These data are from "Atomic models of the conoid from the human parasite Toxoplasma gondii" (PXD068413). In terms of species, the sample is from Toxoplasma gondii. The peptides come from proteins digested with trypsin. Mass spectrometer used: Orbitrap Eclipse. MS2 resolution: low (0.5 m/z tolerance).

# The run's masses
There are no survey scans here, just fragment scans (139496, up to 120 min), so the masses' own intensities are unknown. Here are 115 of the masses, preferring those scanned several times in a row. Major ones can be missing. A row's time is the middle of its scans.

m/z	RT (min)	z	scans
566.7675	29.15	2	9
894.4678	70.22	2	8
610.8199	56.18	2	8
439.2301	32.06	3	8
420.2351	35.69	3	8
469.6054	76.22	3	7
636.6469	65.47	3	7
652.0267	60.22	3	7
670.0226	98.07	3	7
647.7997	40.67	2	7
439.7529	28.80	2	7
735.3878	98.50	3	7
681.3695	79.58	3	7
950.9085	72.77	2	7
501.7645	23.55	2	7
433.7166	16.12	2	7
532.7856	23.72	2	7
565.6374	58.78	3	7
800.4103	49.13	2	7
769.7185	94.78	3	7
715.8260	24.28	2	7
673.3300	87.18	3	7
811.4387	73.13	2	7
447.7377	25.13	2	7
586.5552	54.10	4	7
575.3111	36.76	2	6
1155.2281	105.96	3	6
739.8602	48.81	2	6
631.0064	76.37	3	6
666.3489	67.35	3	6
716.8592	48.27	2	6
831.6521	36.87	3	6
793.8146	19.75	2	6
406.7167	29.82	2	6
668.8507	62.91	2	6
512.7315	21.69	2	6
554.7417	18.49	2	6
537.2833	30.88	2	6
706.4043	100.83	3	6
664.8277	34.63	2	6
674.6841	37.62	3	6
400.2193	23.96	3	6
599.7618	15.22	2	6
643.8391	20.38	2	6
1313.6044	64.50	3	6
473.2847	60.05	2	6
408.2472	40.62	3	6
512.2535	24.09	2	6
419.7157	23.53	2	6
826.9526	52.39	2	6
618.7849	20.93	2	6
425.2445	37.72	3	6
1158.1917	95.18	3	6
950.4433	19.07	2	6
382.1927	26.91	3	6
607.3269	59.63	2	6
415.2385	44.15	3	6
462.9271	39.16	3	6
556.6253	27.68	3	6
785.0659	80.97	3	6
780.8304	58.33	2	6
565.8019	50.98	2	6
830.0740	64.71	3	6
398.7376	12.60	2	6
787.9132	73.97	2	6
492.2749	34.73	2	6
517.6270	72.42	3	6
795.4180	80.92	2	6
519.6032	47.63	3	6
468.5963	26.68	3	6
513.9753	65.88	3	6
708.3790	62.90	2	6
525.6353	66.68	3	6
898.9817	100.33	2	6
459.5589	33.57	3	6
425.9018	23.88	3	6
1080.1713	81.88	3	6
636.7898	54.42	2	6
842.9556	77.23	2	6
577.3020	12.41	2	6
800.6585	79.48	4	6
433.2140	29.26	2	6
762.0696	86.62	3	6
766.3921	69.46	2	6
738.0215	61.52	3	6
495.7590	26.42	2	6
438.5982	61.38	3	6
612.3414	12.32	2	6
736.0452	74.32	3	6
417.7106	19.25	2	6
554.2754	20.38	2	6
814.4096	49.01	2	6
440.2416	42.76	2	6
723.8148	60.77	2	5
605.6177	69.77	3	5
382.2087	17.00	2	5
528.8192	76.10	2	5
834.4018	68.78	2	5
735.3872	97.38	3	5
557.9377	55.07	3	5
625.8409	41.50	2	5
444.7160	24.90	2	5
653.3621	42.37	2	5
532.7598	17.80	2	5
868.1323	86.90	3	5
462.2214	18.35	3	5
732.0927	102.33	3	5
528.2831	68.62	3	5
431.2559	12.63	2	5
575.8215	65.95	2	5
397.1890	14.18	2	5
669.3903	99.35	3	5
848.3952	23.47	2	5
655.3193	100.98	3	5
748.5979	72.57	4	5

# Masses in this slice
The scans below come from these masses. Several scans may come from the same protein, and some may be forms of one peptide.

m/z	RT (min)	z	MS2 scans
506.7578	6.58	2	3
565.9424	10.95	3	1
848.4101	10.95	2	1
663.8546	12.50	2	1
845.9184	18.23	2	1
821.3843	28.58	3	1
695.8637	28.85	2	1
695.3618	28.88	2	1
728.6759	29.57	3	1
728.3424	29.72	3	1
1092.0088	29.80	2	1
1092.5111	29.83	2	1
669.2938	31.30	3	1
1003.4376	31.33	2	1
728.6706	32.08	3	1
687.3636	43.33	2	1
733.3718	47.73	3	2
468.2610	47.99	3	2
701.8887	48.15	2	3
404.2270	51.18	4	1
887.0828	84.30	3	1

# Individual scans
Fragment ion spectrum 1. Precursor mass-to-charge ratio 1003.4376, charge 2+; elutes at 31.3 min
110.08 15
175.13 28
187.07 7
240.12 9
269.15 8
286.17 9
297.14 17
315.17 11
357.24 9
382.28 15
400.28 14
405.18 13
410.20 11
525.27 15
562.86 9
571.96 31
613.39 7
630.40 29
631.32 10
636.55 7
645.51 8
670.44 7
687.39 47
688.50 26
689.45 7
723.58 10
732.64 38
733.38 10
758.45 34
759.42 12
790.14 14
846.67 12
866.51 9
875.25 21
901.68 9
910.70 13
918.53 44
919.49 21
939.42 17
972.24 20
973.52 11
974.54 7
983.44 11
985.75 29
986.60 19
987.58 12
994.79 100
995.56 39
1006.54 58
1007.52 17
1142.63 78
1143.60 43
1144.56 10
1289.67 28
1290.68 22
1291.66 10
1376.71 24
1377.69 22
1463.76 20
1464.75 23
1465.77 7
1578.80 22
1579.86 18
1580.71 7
Sequence: EGAGLDSSFHSC(+57.02)AGPQTER
Certainty: 0.99
Fragment ions:
110.08 15 H immonium
175.13 28 y1
187.07 7 b2
240.12 9 b3-H2O
269.15 8 ?
286.17 9 y2-H2O
297.14 17 b4-H2O
315.17 11 b4
357.24 9 ?
382.28 15 ?
400.28 14 a5
405.18 13 y3
410.20 11 b5-H2O
525.27 15 b6-H2O
562.86 9 y10-H2O++
571.96 31 y10++
613.39 7 ?
630.40 29 b7 or y5
631.32 10 ?
636.55 7 y11-H2O++
645.51 8 y11++
670.44 7 y6-NH3
687.39 47 y6
688.50 26 y6 M+1
689.45 7 ?
723.58 10 y13-H2O++
732.64 38 y13++
733.38 10 ?
758.45 34 y7
759.42 12 y7 M+1
790.14 14 y14++
846.67 12 y15++
866.51 9 ?
875.25 21 y16++
901.68 9 ?
910.70 13 y17++
918.53 44 y8
919.49 21 y8 M+1
939.42 17 ?
972.24 20 ?
973.52 11 a10
974.54 7 ?
983.44 11 b10-H2O
985.75 29 ?
986.60 19 ?
987.58 12 ?
994.79 100 prec-H2O++
995.56 39 ?
1006.54 58 ?
1007.52 17 ?
1142.63 78 y10
1143.60 43 y10 M+1
1144.56 10 ?
1289.67 28 y11
1290.68 22 y11 M+1
1291.66 10 ?
1376.71 24 y12 or b14
1377.69 22 ?
1463.76 20 y13
1464.75 23 y13 M+1
1465.77 7 ?
1578.80 22 y14
1579.86 18 y14 M+1
1580.71 7 ?

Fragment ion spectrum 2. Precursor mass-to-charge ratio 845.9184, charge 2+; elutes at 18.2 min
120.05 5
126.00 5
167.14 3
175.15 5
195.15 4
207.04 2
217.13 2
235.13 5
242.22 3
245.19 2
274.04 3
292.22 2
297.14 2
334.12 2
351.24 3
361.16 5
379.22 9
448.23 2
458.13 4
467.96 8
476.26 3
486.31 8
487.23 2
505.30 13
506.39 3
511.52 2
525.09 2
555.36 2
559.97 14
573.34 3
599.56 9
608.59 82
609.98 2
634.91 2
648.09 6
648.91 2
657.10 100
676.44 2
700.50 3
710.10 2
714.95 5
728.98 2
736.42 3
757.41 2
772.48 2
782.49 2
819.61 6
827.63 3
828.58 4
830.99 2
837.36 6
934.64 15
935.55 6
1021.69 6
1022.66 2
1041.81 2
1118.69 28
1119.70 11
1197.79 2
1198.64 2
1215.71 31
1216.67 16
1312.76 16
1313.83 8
Sequence: FSGSPPPSPTHISSHR
Certainty: 0.99
Fragment ions:
120.05 5 ?
126.00 5 ?
167.14 3 ?
175.15 5 y1
195.15 4 ?
207.04 2 ?
217.13 2 b2-H2O
235.13 5 b2
242.22 3 ?
245.19 2 ?
274.04 3 b3-H2O
292.22 2 b3
297.14 2 ?
334.12 2 ?
351.24 3 a4
361.16 5 b4-H2O
379.22 9 b4
448.23 2 ?
458.13 4 b5-H2O
467.96 8 y8++
476.26 3 b5
486.31 8 y4
487.23 2 y4 M+1
505.30 13 ?
506.39 3 ?
511.52 2 ?
525.09 2 ?
555.36 2 b6-H2O
559.97 14 y10++
573.34 3 b6
599.56 9 y11-H2O++ or y5
608.59 82 y11++
609.98 2 ?
634.91 2 ?
648.09 6 ?
648.91 2 ?
657.10 100 y12++
676.44 2 ?
700.50 3 y13++
710.10 2 ?
714.95 5 ?
728.98 2 y14++
736.42 3 y6
757.41 2 b8
772.48 2 y15++
782.49 2 ?
819.61 6 y7-H2O
827.63 3 ?
828.58 4 ?
830.99 2 ?
837.36 6 ?
934.64 15 y8
935.55 6 y8 M+1
1021.69 6 y9
1022.66 2 y9 M+1
1041.81 2 ?
1118.69 28 y10
1119.70 11 y10 M+1
1197.79 2 ?
1198.64 2 y11-NH3
1215.71 31 y11
1216.67 16 y11 M+1
1312.76 16 y12
1313.83 8 y12 M+1

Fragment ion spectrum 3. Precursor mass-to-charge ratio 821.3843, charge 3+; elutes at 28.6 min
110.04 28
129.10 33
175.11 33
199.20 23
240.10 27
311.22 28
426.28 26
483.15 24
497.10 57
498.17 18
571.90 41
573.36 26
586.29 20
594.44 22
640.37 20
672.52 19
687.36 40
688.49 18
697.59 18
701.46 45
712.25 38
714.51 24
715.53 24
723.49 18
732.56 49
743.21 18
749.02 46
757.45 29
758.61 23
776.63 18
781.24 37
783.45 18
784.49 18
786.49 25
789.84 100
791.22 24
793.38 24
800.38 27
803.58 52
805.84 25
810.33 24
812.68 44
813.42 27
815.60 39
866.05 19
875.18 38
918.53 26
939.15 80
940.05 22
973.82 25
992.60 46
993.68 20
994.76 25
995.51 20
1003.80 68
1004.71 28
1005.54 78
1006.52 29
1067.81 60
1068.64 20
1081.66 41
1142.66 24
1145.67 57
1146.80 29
Against scan 1, the neutral mass is about 456.27 Da heavier. Shared peaks include scan 1's y1, y6, y8, y10, y10++, y13++, y14++ and y16++.
Sequence: LSQKEGAGLDSSFHSC(+57.02)AGPQTER
Certainty: 0.99
Fragment ions:
110.04 28 H immonium
129.10 33 ?
175.11 33 y1
199.20 23 ?
240.10 27 ?
311.22 28 b3-H2O
426.28 26 ?
483.15 24 ?
497.10 57 ?
498.17 18 ?
571.90 41 y10++
573.36 26 ?
586.29 20 b5
594.44 22 ?
640.37 20 ?
672.52 19 ?
687.36 40 y6
688.49 18 y6 M+1
697.59 18 ?
701.46 45 ?
712.25 38 y20+++
714.51 24 b7
715.53 24 ?
723.49 18 y13-H2O++
732.56 49 y13++
743.21 18 ?
749.02 46 ?
757.45 29 ?
758.61 23 ?
776.63 18 ?
781.24 37 ?
783.45 18 ?
784.49 18 ?
786.49 25 ?
789.84 100 y14++
791.22 24 ?
793.38 24 ?
800.38 27 ?
803.58 52 ?
805.84 25 ?
810.33 24 ?
812.68 44 ?
813.42 27 ?
815.60 39 prec-H2O+++
866.05 19 y16-H2O++
875.18 38 y16++
918.53 26 y8
939.15 80 y18++
940.05 22 ?
973.82 25 ?
992.60 46 ?
993.68 20 ?
994.76 25 ?
995.51 20 ?
1003.80 68 y19++
1004.71 28 ?
1005.54 78 y9
1006.52 29 y9 M+1
1067.81 60 y20++
1068.64 20 ?
1081.66 41 ?
1142.66 24 y10
1145.67 57 ?
1146.80 29 ?

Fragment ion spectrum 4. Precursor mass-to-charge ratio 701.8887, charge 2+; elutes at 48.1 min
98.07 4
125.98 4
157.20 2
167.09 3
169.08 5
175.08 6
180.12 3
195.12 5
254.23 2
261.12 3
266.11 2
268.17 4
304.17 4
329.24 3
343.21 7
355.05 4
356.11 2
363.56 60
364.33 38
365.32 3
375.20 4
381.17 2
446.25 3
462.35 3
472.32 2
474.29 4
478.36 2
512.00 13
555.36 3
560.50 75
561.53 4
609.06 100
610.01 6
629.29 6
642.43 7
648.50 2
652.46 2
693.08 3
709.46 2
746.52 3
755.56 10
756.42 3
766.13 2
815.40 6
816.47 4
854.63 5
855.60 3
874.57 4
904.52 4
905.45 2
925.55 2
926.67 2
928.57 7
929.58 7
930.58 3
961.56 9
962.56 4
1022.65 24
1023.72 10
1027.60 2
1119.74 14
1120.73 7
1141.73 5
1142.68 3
Sequence: VSPPPAVLSPDAPR
Certainty: 0.99
Fragment ions:
98.07 4 ?
125.98 4 ?
157.20 2 y1-H2O
167.09 3 ?
169.08 5 b2-H2O
175.08 6 y1
180.12 3 ?
195.12 5 ?
254.23 2 y2-H2O
261.12 3 ?
266.11 2 b3-H2O
268.17 4 ?
304.17 4 ?
329.24 3 ?
343.21 7 y3
355.05 4 ?
356.11 2 ?
363.56 60 ?
364.33 38 ?
365.32 3 ?
375.20 4 ?
381.17 2 b4
446.25 3 ?
462.35 3 ?
472.32 2 ?
474.29 4 ?
478.36 2 b5
512.00 13 y10++
555.36 3 y5
560.50 75 y11++
561.53 4 ?
609.06 100 y12++
610.01 6 ?
629.29 6 ?
642.43 7 y6
648.50 2 b7
652.46 2 ?
693.08 3 ?
709.46 2 ?
746.52 3 ?
755.56 10 y7
756.42 3 y7 M+1
766.13 2 ?
815.40 6 ?
816.47 4 ?
854.63 5 y8
855.60 3 y8 M+1
874.57 4 ?
904.52 4 ?
905.45 2 ?
925.55 2 y9
926.67 2 ?
928.57 7 ?
929.58 7 ?
930.58 3 ?
961.56 9 ?
962.56 4 ?
1022.65 24 y10
1023.72 10 y10 M+1
1027.60 2 ?
1119.74 14 y11
1120.73 7 y11 M+1
1141.73 5 ?
1142.68 3 ?

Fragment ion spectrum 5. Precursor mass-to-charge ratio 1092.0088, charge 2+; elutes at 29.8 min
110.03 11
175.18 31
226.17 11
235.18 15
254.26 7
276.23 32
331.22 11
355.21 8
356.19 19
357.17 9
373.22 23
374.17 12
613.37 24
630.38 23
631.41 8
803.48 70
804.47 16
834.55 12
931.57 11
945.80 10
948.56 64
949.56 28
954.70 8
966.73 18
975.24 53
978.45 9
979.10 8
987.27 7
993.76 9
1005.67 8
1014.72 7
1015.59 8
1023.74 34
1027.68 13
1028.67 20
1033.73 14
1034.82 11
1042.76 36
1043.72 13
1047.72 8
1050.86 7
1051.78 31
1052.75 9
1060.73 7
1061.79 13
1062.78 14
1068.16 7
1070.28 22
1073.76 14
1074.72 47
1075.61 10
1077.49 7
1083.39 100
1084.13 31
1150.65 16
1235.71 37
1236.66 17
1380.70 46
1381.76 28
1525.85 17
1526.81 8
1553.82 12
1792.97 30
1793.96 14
Sequence: HPRPSLDTESDNGFPQETR
Certainty: 0.99
Fragment ions:
110.03 11 ?
175.18 31 y1
226.17 11 ?
235.18 15 b2
254.26 7 ?
276.23 32 y2
331.22 11 ?
355.21 8 ?
356.19 19 ?
357.17 9 ?
373.22 23 b3-H2O
374.17 12 ?
613.37 24 y5-NH3
630.38 23 y5
631.41 8 y5 M+1
803.48 70 b7
804.47 16 b7 M+1
834.55 12 y7
931.57 11 y8-NH3
945.80 10 ?
948.56 64 y8
949.56 28 y8 M+1
954.70 8 b17++
966.73 18 ?
975.24 53 y17++
978.45 9 ?
979.10 8 ?
987.27 7 ?
993.76 9 ?
1005.67 8 a9
1014.72 7 y18-H2O++
1015.59 8 b9-H2O
1023.74 34 y18++
1027.68 13 ?
1028.67 20 ?
1033.73 14 ?
1034.82 11 ?
1042.76 36 ?
1043.72 13 ?
1047.72 8 ?
1050.86 7 ?
1051.78 31 ?
1052.75 9 ?
1060.73 7 ?
1061.79 13 ?
1062.78 14 ?
1068.16 7 ?
1070.28 22 ?
1073.76 14 ?
1074.72 47 ?
1075.61 10 ?
1077.49 7 ?
1083.39 100 prec-H2O++
1084.13 31 ?
1150.65 16 y10
1235.71 37 b11
1236.66 17 b11 M+1
1380.70 46 y12
1381.76 28 y12 M+1
1525.85 17 ?
1526.81 8 ?
1553.82 12 b14
1792.97 30 y16
1793.96 14 y16 M+1

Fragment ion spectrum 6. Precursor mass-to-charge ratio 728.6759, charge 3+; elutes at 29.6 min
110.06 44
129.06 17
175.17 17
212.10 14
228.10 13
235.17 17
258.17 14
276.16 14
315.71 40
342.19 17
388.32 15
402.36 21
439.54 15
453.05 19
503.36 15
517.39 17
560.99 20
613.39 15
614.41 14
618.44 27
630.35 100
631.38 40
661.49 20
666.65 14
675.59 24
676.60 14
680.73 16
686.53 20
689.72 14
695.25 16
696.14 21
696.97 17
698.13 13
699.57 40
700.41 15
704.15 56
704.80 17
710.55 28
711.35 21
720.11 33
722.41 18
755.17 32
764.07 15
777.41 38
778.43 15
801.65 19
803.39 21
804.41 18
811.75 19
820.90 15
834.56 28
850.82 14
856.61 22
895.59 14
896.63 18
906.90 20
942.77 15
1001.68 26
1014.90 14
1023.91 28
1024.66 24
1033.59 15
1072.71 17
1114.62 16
Sequence: HPRPSLDTESDNGFPQETR at M+1
Certainty: 0.95
Fragment ions:
110.06 44 H immonium
129.06 17 ?
175.17 17 y1
212.10 14 ?
228.10 13 ?
235.17 17 b2
258.17 14 ?
276.16 14 y2
315.71 40 y5++
342.19 17 ?
388.32 15 ?
402.36 21 b7++
439.54 15 ?
453.05 19 b8++
503.36 15 ?
517.39 17 b9++
560.99 20 b10++
613.39 15 y5-NH3
614.41 14 ?
618.44 27 b11++
630.35 100 y5
631.38 40 y5 M+1
661.49 20 ?
666.65 14 ?
675.59 24 b12++
676.60 14 ?
680.73 16 ?
686.53 20 ?
689.72 14 ?
695.25 16 ?
696.14 21 ?
696.97 17 ?
698.13 13 ?
699.57 40 ?
700.41 15 ?
704.15 56 b13++
704.80 17 ?
710.55 28 ?
711.35 21 ?
720.11 33 ?
722.41 18 prec-H2O+++
755.17 32 ?
764.07 15 ?
777.41 38 y6
778.43 15 y6 M+1
801.65 19 ?
803.39 21 b7
804.41 18 ?
811.75 19 ?
820.90 15 ?
834.56 28 y7
850.82 14 ?
856.61 22 ?
895.59 14 ?
896.63 18 ?
906.90 20 ?
942.77 15 ?
1001.68 26 ?
1014.90 14 ?
1023.91 28 y18++
1024.66 24 ?
1033.59 15 b9
1072.71 17 ?
1114.62 16 ?

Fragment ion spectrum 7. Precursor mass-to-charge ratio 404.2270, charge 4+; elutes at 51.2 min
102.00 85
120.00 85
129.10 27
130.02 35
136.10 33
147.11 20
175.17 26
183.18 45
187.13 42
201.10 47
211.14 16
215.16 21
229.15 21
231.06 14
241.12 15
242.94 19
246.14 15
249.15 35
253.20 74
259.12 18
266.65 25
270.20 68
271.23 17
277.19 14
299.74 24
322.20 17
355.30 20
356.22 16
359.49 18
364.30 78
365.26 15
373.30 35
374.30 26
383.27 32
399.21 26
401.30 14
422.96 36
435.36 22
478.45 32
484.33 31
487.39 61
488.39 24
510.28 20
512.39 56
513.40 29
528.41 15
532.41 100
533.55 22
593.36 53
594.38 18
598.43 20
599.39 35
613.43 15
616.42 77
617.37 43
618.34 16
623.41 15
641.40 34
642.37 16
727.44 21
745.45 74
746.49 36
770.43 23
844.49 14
Sequence: LRLEEEVEELRAK
Certainty: 0.99
Fragment ions:
102.00 85 ?
120.00 85 ?
129.10 27 y1-H2O
130.02 35 ?
136.10 33 ?
147.11 20 y1
175.17 26 ?
183.18 45 ?
187.13 42 ?
201.10 47 ?
211.14 16 ?
215.16 21 ?
229.15 21 ?
231.06 14 ?
241.12 15 ?
242.94 19 ?
246.14 15 ?
249.15 35 ?
253.20 74 b2-NH3
259.12 18 ?
266.65 25 ?
270.20 68 b2
271.23 17 ?
277.19 14 ?
299.74 24 ?
322.20 17 ?
355.30 20 a3
356.22 16 ?
359.49 18 ?
364.30 78 ?
365.26 15 ?
373.30 35 y6++
374.30 26 y3
383.27 32 b3
399.21 26 ?
401.30 14 ?
422.96 36 y7++
435.36 22 b7++
478.45 32 ?
484.33 31 ?
487.39 61 y4
488.39 24 y4 M+1
510.28 20 ?
512.39 56 b4
513.40 29 ?
528.41 15 ?
532.41 100 ?
533.55 22 ?
593.36 53 ?
594.38 18 ?
598.43 20 y5-H2O
599.39 35 ?
613.43 15 a5
616.42 77 y5
617.37 43 ?
618.34 16 ?
623.41 15 b5-H2O
641.40 34 b5
642.37 16 b5 M+1
727.44 21 y6-H2O
745.45 74 y6
746.49 36 y6 M+1
770.43 23 b6
844.49 14 y7

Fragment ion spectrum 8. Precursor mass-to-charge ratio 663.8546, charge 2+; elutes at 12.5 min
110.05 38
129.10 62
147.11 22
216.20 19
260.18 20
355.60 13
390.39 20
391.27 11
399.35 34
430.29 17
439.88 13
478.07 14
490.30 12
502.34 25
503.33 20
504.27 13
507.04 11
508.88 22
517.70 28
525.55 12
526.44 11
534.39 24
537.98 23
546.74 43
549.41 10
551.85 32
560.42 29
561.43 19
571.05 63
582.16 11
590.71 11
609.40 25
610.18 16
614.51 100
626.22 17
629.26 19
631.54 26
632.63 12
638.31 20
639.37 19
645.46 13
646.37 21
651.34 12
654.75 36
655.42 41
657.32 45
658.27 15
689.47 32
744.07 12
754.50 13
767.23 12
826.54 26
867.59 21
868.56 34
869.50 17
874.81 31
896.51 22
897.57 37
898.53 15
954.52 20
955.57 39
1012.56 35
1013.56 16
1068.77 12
Sequence: VSKDAHEATQLK
Certainty: 0.99
Fragment ions:
110.05 38 H immonium
129.10 62 y1-H2O
147.11 22 y1
216.20 19 ?
260.18 20 y2
355.60 13 ?
390.39 20 ?
391.27 11 ?
399.35 34 ?
430.29 17 b4
439.88 13 ?
478.07 14 ?
490.30 12 ?
502.34 25 ?
503.33 20 ?
504.27 13 ?
507.04 11 y9++
508.88 22 ?
517.70 28 ?
525.55 12 ?
526.44 11 ?
534.39 24 ?
537.98 23 ?
546.74 43 ?
549.41 10 ?
551.85 32 ?
560.42 29 y5
561.43 19 ?
571.05 63 y10++
582.16 11 ?
590.71 11 ?
609.40 25 ?
610.18 16 ?
614.51 100 y11++
626.22 17 ?
629.26 19 ?
631.54 26 ?
632.63 12 ?
638.31 20 b6
639.37 19 ?
645.46 13 ?
646.37 21 ?
651.34 12 ?
654.75 36 prec-H2O++
655.42 41 ?
657.32 45 ?
658.27 15 ?
689.47 32 y6
744.07 12 ?
754.50 13 ?
767.23 12 ?
826.54 26 y7
867.59 21 ?
868.56 34 ?
869.50 17 ?
874.81 31 ?
896.51 22 ?
897.57 37 y8
898.53 15 y8 M+1
954.52 20 ?
955.57 39 ?
1012.56 35 y9
1013.56 16 y9 M+1
1068.77 12 ?

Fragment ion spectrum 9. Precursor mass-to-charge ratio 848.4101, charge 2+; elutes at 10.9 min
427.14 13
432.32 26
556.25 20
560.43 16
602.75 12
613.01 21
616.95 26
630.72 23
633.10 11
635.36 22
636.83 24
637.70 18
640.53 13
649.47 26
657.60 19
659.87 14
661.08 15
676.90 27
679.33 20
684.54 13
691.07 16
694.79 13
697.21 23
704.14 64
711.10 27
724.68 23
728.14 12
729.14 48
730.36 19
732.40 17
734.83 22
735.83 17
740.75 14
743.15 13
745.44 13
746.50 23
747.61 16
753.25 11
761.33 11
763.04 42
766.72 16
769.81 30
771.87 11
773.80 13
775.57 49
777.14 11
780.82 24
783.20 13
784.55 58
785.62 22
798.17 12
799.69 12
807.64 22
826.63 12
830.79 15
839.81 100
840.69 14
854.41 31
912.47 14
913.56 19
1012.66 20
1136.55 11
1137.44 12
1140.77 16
Sequence: C(+57.02)EHEKVESHKGVEK
Certainty: 0.99
Fragment ions:
427.14 13 b3
432.32 26 y4
556.25 20 b4
560.43 16 y5
602.75 12 ?
613.01 21 ?
616.95 26 ?
630.72 23 ?
633.10 11 ?
635.36 22 ?
636.83 24 ?
637.70 18 ?
640.53 13 ?
649.47 26 ?
657.60 19 ?
659.87 14 ?
661.08 15 ?
676.90 27 ?
679.33 20 ?
684.54 13 ?
691.07 16 ?
694.79 13 ?
697.21 23 ?
704.14 64 y12++
711.10 27 ?
724.68 23 ?
728.14 12 ?
729.14 48 ?
730.36 19 ?
732.40 17 ?
734.83 22 ?
735.83 17 ?
740.75 14 ?
743.15 13 ?
745.44 13 ?
746.50 23 ?
747.61 16 ?
753.25 11 ?
761.33 11 ?
763.04 42 ?
766.72 16 ?
769.81 30 ?
771.87 11 ?
773.80 13 ?
775.57 49 b13++
777.14 11 ?
780.82 24 ?
783.20 13 b6
784.55 58 y7
785.62 22 y7 M+1
798.17 12 ?
799.69 12 ?
807.64 22 ?
826.63 12 ?
830.79 15 ?
839.81 100 prec-H2O++
840.69 14 ?
854.41 31 ?
912.47 14 b7
913.56 19 y8
1012.66 20 y9
1136.55 11 b9
1137.44 12 ?
1140.77 16 y10

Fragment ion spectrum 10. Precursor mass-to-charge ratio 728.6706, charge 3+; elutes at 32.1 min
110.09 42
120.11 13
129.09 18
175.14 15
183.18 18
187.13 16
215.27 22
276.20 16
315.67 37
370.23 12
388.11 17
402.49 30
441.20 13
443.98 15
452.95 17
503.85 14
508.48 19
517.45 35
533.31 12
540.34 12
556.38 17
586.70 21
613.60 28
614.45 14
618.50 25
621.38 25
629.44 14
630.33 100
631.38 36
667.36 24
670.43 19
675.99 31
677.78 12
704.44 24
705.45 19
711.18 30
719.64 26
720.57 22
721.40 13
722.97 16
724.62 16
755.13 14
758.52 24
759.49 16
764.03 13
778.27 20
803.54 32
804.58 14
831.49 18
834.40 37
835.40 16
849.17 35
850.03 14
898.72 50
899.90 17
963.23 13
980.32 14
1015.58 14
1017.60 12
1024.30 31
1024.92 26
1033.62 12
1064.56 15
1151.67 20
Relative to scan 5, the neutral mass is about 0.99 Da heavier. The peaks in common include that scan's b7, y1, y2, y5 and y7.
Sequence: HPRPSLDTESDN(+0.98)GFPQETR
Certainty: 0.98
Fragment ions:
110.09 42 H immonium
120.11 13 F immonium
129.09 18 ?
175.14 15 y1
183.18 18 ?
187.13 16 ?
215.27 22 ?
276.20 16 y2
315.67 37 y5++
370.23 12 ?
388.11 17 ?
402.49 30 b7++
441.20 13 ?
443.98 15 ?
452.95 17 b8++
503.85 14 ?
508.48 19 b9-H2O++
517.45 35 b9++
533.31 12 y4
540.34 12 ?
556.38 17 ?
586.70 21 ?
613.60 28 ?
614.45 14 ?
618.50 25 b11++
621.38 25 ?
629.44 14 ?
630.33 100 y5
631.38 36 y5 M+1
667.36 24 ?
670.43 19 b6-H2O
675.99 31 b12++
677.78 12 ?
704.44 24 b13++
705.45 19 ?
711.18 30 ?
719.64 26 ?
720.57 22 ?
721.40 13 ?
722.97 16 prec-H2O+++
724.62 16 ?
755.13 14 ?
758.52 24 ?
759.49 16 ?
764.03 13 ?
778.27 20 b14++
803.54 32 b7
804.58 14 b7 M+1
831.49 18 ?
834.40 37 y7
835.40 16 y7 M+1
849.17 35 y15++
850.03 14 ?
898.72 50 ?
899.90 17 ?
963.23 13 ?
980.32 14 ?
1015.58 14 ?
1017.60 12 ?
1024.30 31 y18++
1024.92 26 ?
1033.62 12 b9
1064.56 15 y9
1151.67 20 y10

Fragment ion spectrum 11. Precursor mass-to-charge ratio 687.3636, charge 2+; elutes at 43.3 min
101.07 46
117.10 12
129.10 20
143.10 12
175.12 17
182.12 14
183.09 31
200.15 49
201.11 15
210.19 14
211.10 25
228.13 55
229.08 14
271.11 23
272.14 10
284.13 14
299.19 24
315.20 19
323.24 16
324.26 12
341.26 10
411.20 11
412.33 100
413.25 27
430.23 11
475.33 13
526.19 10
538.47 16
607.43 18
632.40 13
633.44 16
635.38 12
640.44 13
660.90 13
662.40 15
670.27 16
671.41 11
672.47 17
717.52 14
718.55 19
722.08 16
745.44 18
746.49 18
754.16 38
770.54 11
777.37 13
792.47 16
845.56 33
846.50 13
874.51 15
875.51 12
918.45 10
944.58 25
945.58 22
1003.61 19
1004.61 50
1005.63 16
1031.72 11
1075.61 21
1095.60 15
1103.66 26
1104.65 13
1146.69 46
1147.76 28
Sequence: VQAMVQELQATR
Certainty: 0.99
Fragment ions:
101.07 46 ?
117.10 12 ?
129.10 20 ?
143.10 12 ?
175.12 17 y1
182.12 14 ?
183.09 31 ?
200.15 49 a2
201.11 15 ?
210.19 14 b2-H2O
211.10 25 b2-NH3
228.13 55 b2
229.08 14 ?
271.11 23 ?
272.14 10 ?
284.13 14 ?
299.19 24 b3
315.20 19 ?
323.24 16 ?
324.26 12 ?
341.26 10 ?
411.20 11 ?
412.33 100 b4-H2O
413.25 27 ?
430.23 11 b4
475.33 13 y4
526.19 10 ?
538.47 16 y9++
607.43 18 ?
632.40 13 ?
633.44 16 ?
635.38 12 ?
640.44 13 b6-NH3
660.90 13 ?
662.40 15 ?
670.27 16 ?
671.41 11 ?
672.47 17 ?
717.52 14 y6
718.55 19 ?
722.08 16 ?
745.44 18 ?
746.49 18 ?
754.16 38 ?
770.54 11 ?
777.37 13 ?
792.47 16 ?
845.56 33 y7
846.50 13 y7 M+1
874.51 15 ?
875.51 12 ?
918.45 10 ?
944.58 25 y8
945.58 22 ?
1003.61 19 ?
1004.61 50 ?
1005.63 16 ?
1031.72 11 ?
1075.61 21 y9
1095.60 15 ?
1103.66 26 ?
1104.65 13 ?
1146.69 46 y10
1147.76 28 y10 M+1

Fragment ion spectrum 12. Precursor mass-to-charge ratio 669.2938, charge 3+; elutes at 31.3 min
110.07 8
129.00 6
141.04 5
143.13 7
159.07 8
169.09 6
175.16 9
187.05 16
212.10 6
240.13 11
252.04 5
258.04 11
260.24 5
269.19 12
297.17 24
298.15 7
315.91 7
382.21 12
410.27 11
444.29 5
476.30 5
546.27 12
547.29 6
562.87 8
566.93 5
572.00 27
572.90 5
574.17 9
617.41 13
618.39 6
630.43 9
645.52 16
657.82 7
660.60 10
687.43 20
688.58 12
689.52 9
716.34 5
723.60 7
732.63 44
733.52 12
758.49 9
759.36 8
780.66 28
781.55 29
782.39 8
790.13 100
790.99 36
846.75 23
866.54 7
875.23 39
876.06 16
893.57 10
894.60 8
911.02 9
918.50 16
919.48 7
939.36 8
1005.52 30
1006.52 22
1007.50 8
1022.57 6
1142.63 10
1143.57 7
The same neutral mass as scan 1, at another charge and at about the same time. Shared peaks include scan 1's y8, y10, y10++, y11++, y13++, y14++, y15++ and y16++.
Sequence: EGAGLDSSFHSC(+57.02)AGPQTER
Certainty: 0.99
Fragment ions:
110.07 8 H immonium
129.00 6 ?
141.04 5 ?
143.13 7 ?
159.07 8 a2
169.09 6 b2-H2O
175.16 9 y1
187.05 16 b2
212.10 6 ?
240.13 11 b3-H2O
252.04 5 ?
258.04 11 b3
260.24 5 ?
269.19 12 ?
297.17 24 b4-H2O
298.15 7 ?
315.91 7 ?
382.21 12 ?
410.27 11 b5-H2O
444.29 5 ?
476.30 5 ?
546.27 12 ?
547.29 6 ?
562.87 8 y10-H2O++
566.93 5 ?
572.00 27 y10++
572.90 5 ?
574.17 9 ?
617.41 13 ?
618.39 6 ?
630.43 9 y5
645.52 16 y11++
657.82 7 ?
660.60 10 b13++
687.43 20 y6
688.58 12 y6 M+1
689.52 9 ?
716.34 5 ?
723.60 7 ?
732.63 44 y13++
733.52 12 ?
758.49 9 y7
759.36 8 ?
780.66 28 ?
781.55 29 ?
782.39 8 ?
790.13 100 y14++
790.99 36 ?
846.75 23 y15++
866.54 7 ?
875.23 39 y16++
876.06 16 ?
893.57 10 ?
894.60 8 ?
911.02 9 ?
918.50 16 y8
919.48 7 y8 M+1
939.36 8 ?
1005.52 30 y9
1006.52 22 y9 M+1
1007.50 8 ?
1022.57 6 ?
1142.63 10 y10
1143.57 7 y10 M+1

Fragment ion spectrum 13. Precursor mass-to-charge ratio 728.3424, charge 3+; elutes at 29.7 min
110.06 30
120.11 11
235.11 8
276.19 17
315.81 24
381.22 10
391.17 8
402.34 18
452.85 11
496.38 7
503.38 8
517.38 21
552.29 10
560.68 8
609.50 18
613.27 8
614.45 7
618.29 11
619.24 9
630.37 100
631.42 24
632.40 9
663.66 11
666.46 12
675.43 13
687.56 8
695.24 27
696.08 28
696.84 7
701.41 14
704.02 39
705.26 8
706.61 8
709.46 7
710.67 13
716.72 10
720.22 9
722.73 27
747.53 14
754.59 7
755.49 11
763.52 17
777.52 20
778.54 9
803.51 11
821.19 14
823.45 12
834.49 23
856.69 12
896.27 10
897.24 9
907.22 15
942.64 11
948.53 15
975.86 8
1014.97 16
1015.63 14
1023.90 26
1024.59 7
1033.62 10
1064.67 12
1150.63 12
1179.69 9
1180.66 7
Same neutral mass as scan 5, in a different charge state and at about the same time. The peaks in common include that scan's b2, b7, y2, y5, y7, y8 and y10.
Sequence: HPRPSLDTESDNGFPQETR
Certainty: 0.99
Fragment ions:
110.06 30 H immonium
120.11 11 F immonium
235.11 8 b2
276.19 17 y2
315.81 24 y5++
381.22 10 ?
391.17 8 b3
402.34 18 b7++
452.85 11 b8++
496.38 7 ?
503.38 8 ?
517.38 21 b9++
552.29 10 ?
560.68 8 b10++
609.50 18 b11-H2O++
613.27 8 ?
614.45 7 ?
618.29 11 b11++
619.24 9 ?
630.37 100 y5
631.42 24 y5 M+1
632.40 9 ?
663.66 11 ?
666.46 12 b12-H2O++
675.43 13 b12++
687.56 8 ?
695.24 27 ?
696.08 28 ?
696.84 7 ?
701.41 14 ?
704.02 39 b13++
705.26 8 ?
706.61 8 ?
709.46 7 ?
710.67 13 ?
716.72 10 ?
720.22 9 ?
722.73 27 prec-H2O+++
747.53 14 ?
754.59 7 ?
755.49 11 ?
763.52 17 ?
777.52 20 y6 or b14++
778.54 9 ?
803.51 11 b7
821.19 14 ?
823.45 12 ?
834.49 23 y7
856.69 12 ?
896.27 10 ?
897.24 9 ?
907.22 15 ?
942.64 11 ?
948.53 15 y8
975.86 8 ?
1014.97 16 ?
1015.63 14 ?
1023.90 26 ?
1024.59 7 ?
1033.62 10 b9
1064.67 12 ?
1150.63 12 y10
1179.69 9 ?
1180.66 7 ?

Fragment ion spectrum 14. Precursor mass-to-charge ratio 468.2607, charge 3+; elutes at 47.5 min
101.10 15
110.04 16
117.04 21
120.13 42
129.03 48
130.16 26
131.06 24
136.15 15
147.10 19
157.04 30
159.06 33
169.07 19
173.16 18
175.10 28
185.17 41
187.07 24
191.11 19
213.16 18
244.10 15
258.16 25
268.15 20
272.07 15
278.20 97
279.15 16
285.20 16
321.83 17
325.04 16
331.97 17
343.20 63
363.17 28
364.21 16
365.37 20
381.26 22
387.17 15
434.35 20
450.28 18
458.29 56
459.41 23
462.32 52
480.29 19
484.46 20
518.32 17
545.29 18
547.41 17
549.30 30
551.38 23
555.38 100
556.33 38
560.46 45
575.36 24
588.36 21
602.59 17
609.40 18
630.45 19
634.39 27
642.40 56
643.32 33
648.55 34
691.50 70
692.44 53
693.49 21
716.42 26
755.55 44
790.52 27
The same neutral mass as scan 4, at another charge. The peaks in common include that scan's b7, y1, y3, y5, y6, y7 and y11++.
Sequence: VSPPPAVLSPDAPR
Certainty: 0.99
Fragment ions:
101.10 15 ?
110.04 16 ?
117.04 21 ?
120.13 42 ?
129.03 48 ?
130.16 26 ?
131.06 24 ?
136.15 15 ?
147.10 19 ?
157.04 30 ?
159.06 33 a2
169.07 19 b2-H2O
173.16 18 ?
175.10 28 y1
185.17 41 ?
187.07 24 b2
191.11 19 ?
213.16 18 ?
244.10 15 ?
258.16 25 ?
268.15 20 ?
272.07 15 y2
278.20 97 y5++
279.15 16 ?
285.20 16 ?
321.83 17 y6++
325.04 16 b7++
331.97 17 ?
343.20 63 y3
363.17 28 b4-H2O
364.21 16 ?
365.37 20 ?
381.26 22 b4 or b8++
387.17 15 ?
434.35 20 ?
450.28 18 ?
458.29 56 y4
459.41 23 y4 M+1
462.32 52 prec-H2O+++
480.29 19 ?
484.46 20 ?
518.32 17 ?
545.29 18 ?
547.41 17 ?
549.30 30 b6
551.38 23 ?
555.38 100 y5
556.33 38 y5 M+1
560.46 45 y11++
575.36 24 ?
588.36 21 ?
602.59 17 ?
609.40 18 ?
630.45 19 ?
634.39 27 ?
642.40 56 y6
643.32 33 ?
648.55 34 b7
691.50 70 ?
692.44 53 ?
693.49 21 ?
716.42 26 ?
755.55 44 y7
790.52 27 ?

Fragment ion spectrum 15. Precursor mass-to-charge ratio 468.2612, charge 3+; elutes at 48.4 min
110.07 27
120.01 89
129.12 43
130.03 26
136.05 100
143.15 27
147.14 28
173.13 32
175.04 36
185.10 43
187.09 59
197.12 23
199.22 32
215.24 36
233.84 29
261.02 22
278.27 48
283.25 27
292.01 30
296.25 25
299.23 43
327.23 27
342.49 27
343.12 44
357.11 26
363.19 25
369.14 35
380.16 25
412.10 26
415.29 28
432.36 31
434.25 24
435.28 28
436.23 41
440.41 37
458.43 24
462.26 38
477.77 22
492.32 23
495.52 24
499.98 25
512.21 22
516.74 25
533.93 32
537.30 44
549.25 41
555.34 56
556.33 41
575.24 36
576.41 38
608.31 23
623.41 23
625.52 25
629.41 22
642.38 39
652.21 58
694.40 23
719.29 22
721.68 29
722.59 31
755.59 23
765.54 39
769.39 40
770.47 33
Same neutral mass as scan 4, in a different charge state and at about the same time. The peaks in common include scan 4's y1, y3, y5, y6 and y10++.
Sequence: VSPPPAVLSPDAPR
Certainty: 0.99
Fragment ions:
110.07 27 ?
120.01 89 ?
129.12 43 ?
130.03 26 ?
136.05 100 ?
143.15 27 ?
147.14 28 ?
173.13 32 ?
175.04 36 y1
185.10 43 ?
187.09 59 b2
197.12 23 ?
199.22 32 ?
215.24 36 ?
233.84 29 ?
261.02 22 ?
278.27 48 ?
283.25 27 ?
292.01 30 ?
296.25 25 ?
299.23 43 ?
327.23 27 ?
342.49 27 ?
343.12 44 y3
357.11 26 ?
363.19 25 b4-H2O
369.14 35 ?
380.16 25 ?
412.10 26 ?
415.29 28 ?
432.36 31 ?
434.25 24 ?
435.28 28 ?
436.23 41 ?
440.41 37 ?
458.43 24 ?
462.26 38 prec-H2O+++
477.77 22 ?
492.32 23 ?
495.52 24 ?
499.98 25 ?
512.21 22 y10++
516.74 25 ?
533.93 32 ?
537.30 44 ?
549.25 41 b6
555.34 56 y5
556.33 41 ?
575.24 36 ?
576.41 38 ?
608.31 23 ?
623.41 23 ?
625.52 25 ?
629.41 22 ?
642.38 39 y6
652.21 58 y13++
694.40 23 ?
719.29 22 ?
721.68 29 ?
722.59 31 ?
755.59 23 ?
765.54 39 ?
769.39 40 ?
770.47 33 ?

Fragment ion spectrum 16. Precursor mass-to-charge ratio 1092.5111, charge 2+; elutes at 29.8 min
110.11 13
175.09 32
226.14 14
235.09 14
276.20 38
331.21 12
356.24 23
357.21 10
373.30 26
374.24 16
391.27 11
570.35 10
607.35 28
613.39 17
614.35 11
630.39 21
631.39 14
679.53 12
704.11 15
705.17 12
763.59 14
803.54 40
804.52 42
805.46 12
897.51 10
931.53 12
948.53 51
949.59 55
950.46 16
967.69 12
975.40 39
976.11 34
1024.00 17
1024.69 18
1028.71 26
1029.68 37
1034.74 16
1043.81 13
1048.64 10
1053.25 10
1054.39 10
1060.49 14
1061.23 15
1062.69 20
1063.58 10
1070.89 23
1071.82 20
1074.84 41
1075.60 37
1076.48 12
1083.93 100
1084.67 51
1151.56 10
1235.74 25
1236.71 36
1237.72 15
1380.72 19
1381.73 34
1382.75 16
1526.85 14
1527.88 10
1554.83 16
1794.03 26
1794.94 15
Sequence: HPRPSLDTESDNGFPQETR at M+1
Certainty: 0.95
Fragment ions:
110.11 13 ?
175.09 32 y1
226.14 14 ?
235.09 14 b2
276.20 38 y2
331.21 12 ?
356.24 23 ?
357.21 10 ?
373.30 26 b3-H2O
374.24 16 ?
391.27 11 b3
570.35 10 ?
607.35 28 ?
613.39 17 y5-NH3
614.35 11 ?
630.39 21 y5
631.39 14 ?
679.53 12 ?
704.11 15 b13++
705.17 12 ?
763.59 14 ?
803.54 40 b7
804.52 42 ?
805.46 12 ?
897.51 10 ?
931.53 12 y8-NH3
948.53 51 y8
949.59 55 ?
950.46 16 ?
967.69 12 ?
975.40 39 y17++
976.11 34 ?
1024.00 17 ?
1024.69 18 ?
1028.71 26 ?
1029.68 37 ?
1034.74 16 ?
1043.81 13 ?
1048.64 10 ?
1053.25 10 ?
1054.39 10 ?
1060.49 14 ?
1061.23 15 ?
1062.69 20 ?
1063.58 10 y9
1070.89 23 ?
1071.82 20 ?
1074.84 41 ?
1075.60 37 ?
1076.48 12 ?
1083.93 100 prec-NH3++
1084.67 51 ?
1151.56 10 ?
1235.74 25 b11
1236.71 36 ?
1237.72 15 ?
1380.72 19 y12
1381.73 34 ?
1382.75 16 ?
1526.85 14 ?
1527.88 10 ?
1554.83 16 ?
1794.03 26 ?
1794.94 15 ?

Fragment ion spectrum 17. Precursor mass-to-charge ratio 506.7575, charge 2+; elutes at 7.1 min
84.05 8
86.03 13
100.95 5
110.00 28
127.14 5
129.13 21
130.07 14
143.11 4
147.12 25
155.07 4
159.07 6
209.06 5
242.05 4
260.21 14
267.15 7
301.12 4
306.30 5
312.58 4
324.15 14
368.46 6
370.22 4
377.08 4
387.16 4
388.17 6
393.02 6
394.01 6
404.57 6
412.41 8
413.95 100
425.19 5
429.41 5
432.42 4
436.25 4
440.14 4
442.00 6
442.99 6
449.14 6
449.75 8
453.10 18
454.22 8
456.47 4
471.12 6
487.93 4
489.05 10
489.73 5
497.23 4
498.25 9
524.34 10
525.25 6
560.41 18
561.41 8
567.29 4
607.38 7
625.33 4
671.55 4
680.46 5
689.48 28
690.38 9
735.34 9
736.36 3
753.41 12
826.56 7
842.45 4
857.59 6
Against scan 8, this peptide measures about 314.19 Da lighter. Shared peaks include scan 8's y1, y2, y5, y6 and y7. Moved by the same mass, divided by the ion's charge: that scan's b6 to 324.15 (b3 here), y10++ to 413.95 (y7++ here).
Sequence: DAHEATQLK
Certainty: 0.99
Fragment ions:
84.05 8 ?
86.03 13 L/I immonium
100.95 5 ?
110.00 28 H immonium
127.14 5 ?
129.13 21 y1-H2O
130.07 14 ?
143.11 4 ?
147.12 25 y1
155.07 4 ?
159.07 6 a2
209.06 5 ?
242.05 4 ?
260.21 14 y2
267.15 7 ?
301.12 4 ?
306.30 5 b3-H2O
312.58 4 ?
324.15 14 b3
368.46 6 ?
370.22 4 y3-H2O
377.08 4 ?
387.16 4 ?
388.17 6 y3
393.02 6 ?
394.01 6 ?
404.57 6 ?
412.41 8 ?
413.95 100 y7++
425.19 5 ?
429.41 5 ?
432.42 4 ?
436.25 4 ?
440.14 4 ?
442.00 6 ?
442.99 6 ?
449.14 6 ?
449.75 8 ?
453.10 18 b4
454.22 8 ?
456.47 4 ?
471.12 6 ?
487.93 4 ?
489.05 10 ?
489.73 5 ?
497.23 4 ?
498.25 9 ?
524.34 10 b5
525.25 6 ?
560.41 18 y5
561.41 8 y5 M+1
567.29 4 ?
607.38 7 b6-H2O
625.33 4 b6
671.55 4 ?
680.46 5 ?
689.48 28 y6
690.38 9 y6 M+1
735.34 9 b7-H2O
736.36 3 ?
753.41 12 b7
826.56 7 y7
842.45 4 ?
857.59 6 ?

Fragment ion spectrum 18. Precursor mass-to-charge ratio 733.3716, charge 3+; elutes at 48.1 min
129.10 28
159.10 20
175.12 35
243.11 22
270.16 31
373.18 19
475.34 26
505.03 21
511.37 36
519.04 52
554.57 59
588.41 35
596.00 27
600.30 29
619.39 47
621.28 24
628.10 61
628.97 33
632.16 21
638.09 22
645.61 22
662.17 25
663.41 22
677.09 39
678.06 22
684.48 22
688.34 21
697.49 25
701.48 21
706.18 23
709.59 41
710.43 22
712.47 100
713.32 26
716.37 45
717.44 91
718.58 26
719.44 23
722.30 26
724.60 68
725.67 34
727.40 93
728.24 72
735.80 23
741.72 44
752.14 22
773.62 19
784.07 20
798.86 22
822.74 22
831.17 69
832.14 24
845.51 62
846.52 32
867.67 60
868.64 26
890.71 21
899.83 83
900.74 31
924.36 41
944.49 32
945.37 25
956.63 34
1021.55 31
Against scan 11, this peptide measures about 824.38 Da heavier. The peaks in common include that scan's y1, y4, y6, y7 and y8.
Sequence: ASELHDRVQAM(+15.99)VQELQATR
Certainty: 0.99
Fragment ions:
129.10 28 ?
159.10 20 b2
175.12 35 y1
243.11 22 ?
270.16 31 ?
373.18 19 ?
475.34 26 y4
505.03 21 ?
511.37 36 ?
519.04 52 b9++
554.57 59 b10++ or y14+++
588.41 35 y5
596.00 27 ?
600.30 29 y15+++
619.39 47 ?
621.28 24 ?
628.10 61 b11++
628.97 33 ?
632.16 21 ?
638.09 22 ?
645.61 22 ?
662.17 25 ?
663.41 22 ?
677.09 39 ?
678.06 22 ?
684.48 22 ?
688.34 21 ?
697.49 25 ?
701.48 21 ?
706.18 23 ?
709.59 41 ?
710.43 22 ?
712.47 100 ?
713.32 26 ?
716.37 45 ?
717.44 91 y6
718.58 26 y6 M+1
719.44 23 ?
722.30 26 ?
724.60 68 ?
725.67 34 ?
727.40 93 prec-H2O+++
728.24 72 ?
735.80 23 ?
741.72 44 b13++
752.14 22 ?
773.62 19 y13++
784.07 20 ?
798.86 22 ?
822.74 22 ?
831.17 69 y14++
832.14 24 ?
845.51 62 y7
846.52 32 y7 M+1
867.67 60 ?
868.64 26 ?
890.71 21 ?
899.83 83 y15++
900.74 31 ?
924.36 41 ?
944.49 32 y8
945.37 25 ?
956.63 34 ?
1021.55 31 ?

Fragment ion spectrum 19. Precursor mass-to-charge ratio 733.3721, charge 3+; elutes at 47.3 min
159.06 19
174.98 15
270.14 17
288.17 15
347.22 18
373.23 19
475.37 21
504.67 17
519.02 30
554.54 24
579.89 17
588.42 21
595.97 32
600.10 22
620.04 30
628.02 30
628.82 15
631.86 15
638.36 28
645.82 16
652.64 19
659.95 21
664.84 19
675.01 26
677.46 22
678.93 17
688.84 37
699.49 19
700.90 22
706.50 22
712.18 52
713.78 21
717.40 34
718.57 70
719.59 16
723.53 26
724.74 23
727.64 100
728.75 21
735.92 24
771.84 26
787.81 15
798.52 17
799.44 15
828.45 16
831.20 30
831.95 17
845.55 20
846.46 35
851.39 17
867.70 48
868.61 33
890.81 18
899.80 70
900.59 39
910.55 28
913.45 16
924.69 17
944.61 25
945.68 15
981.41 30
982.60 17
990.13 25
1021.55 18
The same precursor as scan 18. The peaks in common include scan 18's y1, y4, y5, y6, y7, y8, y14++ and y15++.
Sequence: ASELHDRVQAM(+15.99)VQELQATR
Certainty: 0.99
Fragment ions:
159.06 19 b2
174.98 15 y1
270.14 17 ?
288.17 15 b3
347.22 18 y3
373.23 19 ?
475.37 21 y4
504.67 17 ?
519.02 30 b9++
554.54 24 b10++ or y14+++
579.89 17 ?
588.42 21 y5
595.97 32 ?
600.10 22 ?
620.04 30 ?
628.02 30 b11++
628.82 15 ?
631.86 15 ?
638.36 28 ?
645.82 16 y11++
652.64 19 ?
659.95 21 ?
664.84 19 ?
675.01 26 ?
677.46 22 b12++
678.93 17 ?
688.84 37 ?
699.49 19 ?
700.90 22 ?
706.50 22 ?
712.18 52 ?
713.78 21 ?
717.40 34 y6
718.57 70 ?
719.59 16 ?
723.53 26 ?
724.74 23 ?
727.64 100 prec-H2O+++
728.75 21 ?
735.92 24 ?
771.84 26 ?
787.81 15 ?
798.52 17 ?
799.44 15 ?
828.45 16 y7-NH3
831.20 30 y14++
831.95 17 ?
845.55 20 y7
846.46 35 ?
851.39 17 ?
867.70 48 ?
868.61 33 ?
890.81 18 ?
899.80 70 y15++
900.59 39 ?
910.55 28 ?
913.45 16 ?
924.69 17 ?
944.61 25 y8
945.68 15 y8 M+1
981.41 30 ?
982.60 17 ?
990.13 25 ?
1021.55 18 ?

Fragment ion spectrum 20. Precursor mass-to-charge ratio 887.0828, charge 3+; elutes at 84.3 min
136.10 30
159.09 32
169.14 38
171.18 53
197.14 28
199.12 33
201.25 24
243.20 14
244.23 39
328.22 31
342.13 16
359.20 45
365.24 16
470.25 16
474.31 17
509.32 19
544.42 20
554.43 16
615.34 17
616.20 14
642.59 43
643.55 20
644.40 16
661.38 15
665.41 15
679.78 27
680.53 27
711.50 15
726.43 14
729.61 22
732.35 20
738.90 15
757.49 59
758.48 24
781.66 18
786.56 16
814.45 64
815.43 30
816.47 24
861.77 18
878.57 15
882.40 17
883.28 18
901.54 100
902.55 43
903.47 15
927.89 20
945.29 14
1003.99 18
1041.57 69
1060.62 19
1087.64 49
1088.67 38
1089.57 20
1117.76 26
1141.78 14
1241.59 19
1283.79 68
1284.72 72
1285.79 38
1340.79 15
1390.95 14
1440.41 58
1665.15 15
Sequence: SLYFAM(+15.99)TSGDTSVPVWSGPSVDSPR
Certainty: 0.90
Fragment ions:
136.10 30 Y immonium
159.09 32 W immonium
169.14 38 ?
171.18 53 ?
197.14 28 ?
199.12 33 ?
201.25 24 b2
243.20 14 ?
244.23 39 ?
328.22 31 ?
342.13 16 ?
359.20 45 y3
365.24 16 b6++
470.25 16 ?
474.31 17 y4
509.32 19 ?
544.42 20 y10++
554.43 16 a5
615.34 17 ?
616.20 14 ?
642.59 43 y12++
643.55 20 ?
644.40 16 ?
661.38 15 ?
665.41 15 ?
679.78 27 ?
680.53 27 ?
711.50 15 b6-H2O
726.43 14 y14-H2O++
729.61 22 ?
732.35 20 ?
738.90 15 ?
757.49 59 y7
758.48 24 y7 M+1
781.66 18 ?
786.56 16 ?
814.45 64 y8
815.43 30 y8 M+1
816.47 24 ?
861.77 18 ?
878.57 15 ?
882.40 17 ?
883.28 18 ?
901.54 100 y9
902.55 43 y9 M+1
903.47 15 ?
927.89 20 ?
945.29 14 ?
1003.99 18 ?
1041.57 69 ?
1060.62 19 ?
1087.64 49 y10
1088.67 38 y10 M+1
1089.57 20 ?
1117.76 26 ?
1141.78 14 ?
1241.59 19 ?
1283.79 68 y12
1284.72 72 ?
1285.79 38 ?
1340.79 15 ?
1390.95 14 ?
1440.41 58 ?
1665.15 15 ?

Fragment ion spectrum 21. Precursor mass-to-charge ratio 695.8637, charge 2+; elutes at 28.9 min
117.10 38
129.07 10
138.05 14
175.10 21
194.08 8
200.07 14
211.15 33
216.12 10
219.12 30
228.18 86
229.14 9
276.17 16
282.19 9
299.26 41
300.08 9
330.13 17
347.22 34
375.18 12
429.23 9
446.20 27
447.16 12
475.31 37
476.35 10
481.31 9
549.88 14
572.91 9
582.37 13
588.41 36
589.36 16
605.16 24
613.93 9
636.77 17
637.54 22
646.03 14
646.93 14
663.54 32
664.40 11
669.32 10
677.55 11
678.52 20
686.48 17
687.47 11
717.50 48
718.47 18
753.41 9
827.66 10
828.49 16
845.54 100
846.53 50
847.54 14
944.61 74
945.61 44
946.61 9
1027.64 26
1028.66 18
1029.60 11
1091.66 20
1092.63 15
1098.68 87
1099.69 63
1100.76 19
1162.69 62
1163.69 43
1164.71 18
Sequence: VQAM(+15.99)VQELQATR at M+1
Certainty: 0.99
Fragment ions:
117.10 38 ?
129.07 10 ?
138.05 14 ?
175.10 21 y1
194.08 8 ?
200.07 14 ?
211.15 33 b2-NH3
216.12 10 ?
219.12 30 ?
228.18 86 b2
229.14 9 ?
276.17 16 y2
282.19 9 b3-NH3
299.26 41 b3
300.08 9 ?
330.13 17 ?
347.22 34 y3
375.18 12 ?
429.23 9 b4-NH3
446.20 27 b4
447.16 12 ?
475.31 37 y4
476.35 10 y4 M+1
481.31 9 ?
549.88 14 ?
572.91 9 ?
582.37 13 ?
588.41 36 y5
589.36 16 y5 M+1
605.16 24 ?
613.93 9 ?
636.77 17 ?
637.54 22 ?
646.03 14 y11++
646.93 14 ?
663.54 32 ?
664.40 11 ?
669.32 10 ?
677.55 11 ?
678.52 20 ?
686.48 17 prec-H2O++
687.47 11 ?
717.50 48 y6
718.47 18 y6 M+1
753.41 9 ?
827.66 10 ?
828.49 16 y7-NH3
845.54 100 y7
846.53 50 y7 M+1
847.54 14 ?
944.61 74 y8
945.61 44 y8 M+1
946.61 9 ?
1027.64 26 ?
1028.66 18 ?
1029.60 11 ?
1091.66 20 y9
1092.63 15 y9 M+1
1098.68 87 ?
1099.69 63 ?
1100.76 19 ?
1162.69 62 y10
1163.69 43 y10 M+1
1164.71 18 ?

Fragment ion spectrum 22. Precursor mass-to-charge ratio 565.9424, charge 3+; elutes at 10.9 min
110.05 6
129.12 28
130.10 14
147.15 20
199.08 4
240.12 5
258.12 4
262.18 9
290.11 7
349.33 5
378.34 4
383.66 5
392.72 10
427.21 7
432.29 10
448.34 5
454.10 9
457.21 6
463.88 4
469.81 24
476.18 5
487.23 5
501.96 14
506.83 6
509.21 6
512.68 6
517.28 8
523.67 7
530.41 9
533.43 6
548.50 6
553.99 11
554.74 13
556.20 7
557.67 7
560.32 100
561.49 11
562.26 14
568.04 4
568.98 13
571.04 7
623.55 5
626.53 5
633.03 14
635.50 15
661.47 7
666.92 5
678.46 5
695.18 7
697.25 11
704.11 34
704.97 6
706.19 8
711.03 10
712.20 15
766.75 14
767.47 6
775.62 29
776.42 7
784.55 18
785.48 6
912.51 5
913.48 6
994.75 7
Same neutral mass as scan 9, in a different charge state and at about the same time. Shared peaks include that scan's b4, b7, b13++, y4, y5, y7, y8 and y12++.
Sequence: C(+57.02)EHEKVESHKGVEK
Certainty: 0.99
Fragment ions:
110.05 6 H immonium
129.12 28 y1-H2O
130.10 14 ?
147.15 20 y1
199.08 4 ?
240.12 5 ?
258.12 4 y2-H2O
262.18 9 a2 or y7+++
290.11 7 b2
349.33 5 y6++
378.34 4 ?
383.66 5 ?
392.72 10 ?
427.21 7 b3
432.29 10 y4
448.34 5 ?
454.10 9 ?
457.21 6 ?
463.88 4 ?
469.81 24 y12+++
476.18 5 ?
487.23 5 ?
501.96 14 ?
506.83 6 ?
509.21 6 ?
512.68 6 ?
517.28 8 b13+++
523.67 7 ?
530.41 9 ?
533.43 6 ?
548.50 6 ?
553.99 11 ?
554.74 13 ?
556.20 7 b4
557.67 7 ?
560.32 100 y5
561.49 11 y5 M+1
562.26 14 ?
568.04 4 ?
568.98 13 b9++
571.04 7 y10++
623.55 5 ?
626.53 5 ?
633.03 14 b10++
635.50 15 y11++
661.47 7 b11++
666.92 5 ?
678.46 5 ?
695.18 7 ?
697.25 11 y6
704.11 34 y12++
704.97 6 ?
706.19 8 ?
711.03 10 b12++
712.20 15 ?
766.75 14 ?
767.47 6 ?
775.62 29 b13++
776.42 7 ?
784.55 18 y7
785.48 6 y7 M+1
912.51 5 b7
913.48 6 y8
994.75 7 ?

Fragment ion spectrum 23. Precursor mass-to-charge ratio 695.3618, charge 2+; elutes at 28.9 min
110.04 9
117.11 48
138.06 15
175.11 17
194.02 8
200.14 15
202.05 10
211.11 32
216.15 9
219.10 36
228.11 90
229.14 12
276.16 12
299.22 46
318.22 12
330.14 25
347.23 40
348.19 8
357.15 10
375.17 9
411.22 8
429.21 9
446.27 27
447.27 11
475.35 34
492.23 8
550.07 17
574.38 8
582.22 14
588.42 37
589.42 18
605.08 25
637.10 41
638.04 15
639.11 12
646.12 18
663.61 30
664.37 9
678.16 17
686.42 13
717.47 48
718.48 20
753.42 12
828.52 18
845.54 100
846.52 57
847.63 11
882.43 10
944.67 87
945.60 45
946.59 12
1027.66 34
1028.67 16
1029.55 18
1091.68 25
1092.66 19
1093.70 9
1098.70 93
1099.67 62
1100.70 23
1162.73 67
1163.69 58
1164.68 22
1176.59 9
Compared with scan 11, the neutral mass is about 16.00 Da heavier. The peaks in common include that scan's b2, b3, y1, y4, y6, y7 and y8. Moved by the same mass: scan 11's b4 to 446.27, y9 to 1091.68, y10 to 1162.73.
Sequence: VQAM(+15.99)VQELQATR
Certainty: 0.99
Fragment ions:
110.04 9 ?
117.11 48 ?
138.06 15 ?
175.11 17 y1
194.02 8 ?
200.14 15 a2
202.05 10 ?
211.11 32 b2-NH3
216.15 9 ?
219.10 36 ?
228.11 90 b2
229.14 12 ?
276.16 12 y2
299.22 46 b3
318.22 12 ?
330.14 25 ?
347.23 40 y3
348.19 8 ?
357.15 10 ?
375.17 9 ?
411.22 8 ?
429.21 9 b4-NH3
446.27 27 b4
447.27 11 b4 M+1
475.35 34 y4
492.23 8 ?
550.07 17 ?
574.38 8 ?
582.22 14 ?
588.42 37 y5
589.42 18 y5 M+1
605.08 25 ?
637.10 41 ?
638.04 15 ?
639.11 12 ?
646.12 18 y11++
663.61 30 ?
664.37 9 ?
678.16 17 ?
686.42 13 prec-H2O++
717.47 48 y6
718.48 20 y6 M+1
753.42 12 ?
828.52 18 y7-NH3
845.54 100 y7
846.52 57 y7 M+1
847.63 11 ?
882.43 10 ?
944.67 87 y8
945.60 45 y8 M+1
946.59 12 ?
1027.66 34 ?
1028.67 16 ?
1029.55 18 ?
1091.68 25 y9
1092.66 19 y9 M+1
1093.70 9 ?
1098.70 93 ?
1099.67 62 ?
1100.70 23 ?
1162.73 67 y10
1163.69 58 y10 M+1
1164.68 22 ?
1176.59 9 ?

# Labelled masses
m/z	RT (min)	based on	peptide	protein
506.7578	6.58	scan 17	DAHEATQLK	Uncharacterized protein (A0A7J6K1T3)
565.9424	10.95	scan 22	C(+57.02)EHEKVESHKGVEK	Uncharacterized protein (A0A7J6K1T3)
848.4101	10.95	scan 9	C(+57.02)EHEKVESHKGVEK	Uncharacterized protein (A0A7J6K1T3)
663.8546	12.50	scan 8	VSKDAHEATQLK	Uncharacterized protein (A0A7J6K1T3)
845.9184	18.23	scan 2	FSGSPPPSPTHISSHR	Uncharacterized protein (A0A7J6K1T3)
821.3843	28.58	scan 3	LSQKEGAGLDSSFHSC(+57.02)AGPQTER	Uncharacterized protein (A0A7J6K1T3)
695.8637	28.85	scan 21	VQAM(+15.99)VQELQATR at M+1	Uncharacterized protein (A0A7J6K1T3)
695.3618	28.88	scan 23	VQAM(+15.99)VQELQATR	Uncharacterized protein (A0A7J6K1T3)
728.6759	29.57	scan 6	HPRPSLDTESDNGFPQETR at M+1	Uncharacterized protein (A0A7J6K1T3)
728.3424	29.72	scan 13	HPRPSLDTESDNGFPQETR	Uncharacterized protein (A0A7J6K1T3)
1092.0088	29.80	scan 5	HPRPSLDTESDNGFPQETR	Uncharacterized protein (A0A7J6K1T3)
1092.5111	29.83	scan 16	HPRPSLDTESDNGFPQETR at M+1	Uncharacterized protein (A0A7J6K1T3)
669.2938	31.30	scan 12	EGAGLDSSFHSC(+57.02)AGPQTER	Uncharacterized protein (A0A7J6K1T3)
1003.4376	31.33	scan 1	EGAGLDSSFHSC(+57.02)AGPQTER	Uncharacterized protein (A0A7J6K1T3)
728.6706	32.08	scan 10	HPRPSLDTESDN(+0.98)GFPQETR	Uncharacterized protein (A0A7J6K1T3)
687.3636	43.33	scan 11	VQAMVQELQATR	Uncharacterized protein (A0A7J6K1T3)
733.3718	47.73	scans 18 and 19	ASELHDRVQAM(+15.99)VQELQATR	Uncharacterized protein (A0A7J6K1T3)
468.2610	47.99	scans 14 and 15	VSPPPAVLSPDAPR	Uncharacterized protein (A0A7J6K1T3)
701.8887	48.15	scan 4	VSPPPAVLSPDAPR	Uncharacterized protein (A0A7J6K1T3)
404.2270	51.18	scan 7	LRLEEEVEELRAK	Uncharacterized protein (A0A7J6K1T3)
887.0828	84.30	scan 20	SLYFAM(+15.99)TSGDTSVPVWSGPSVDSPR	Uncharacterized protein (A0A7J6K1T3)

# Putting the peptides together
- Scans 1, 2, 3, 4, 5, 6, 7, 8, 9, 10, 11, 12, 13, 14, 15, 16, 17, 18, 19, 20, 21, 22 and 23: 12 peptides of Uncharacterized protein (TGRH88_042670, A0A7J6K1T3). These scans cover residues 725-737, 741-752, 776-794, 822-835, 907-925, 958-973, 1017-1053 and 1068-1092 of its 2191 residues.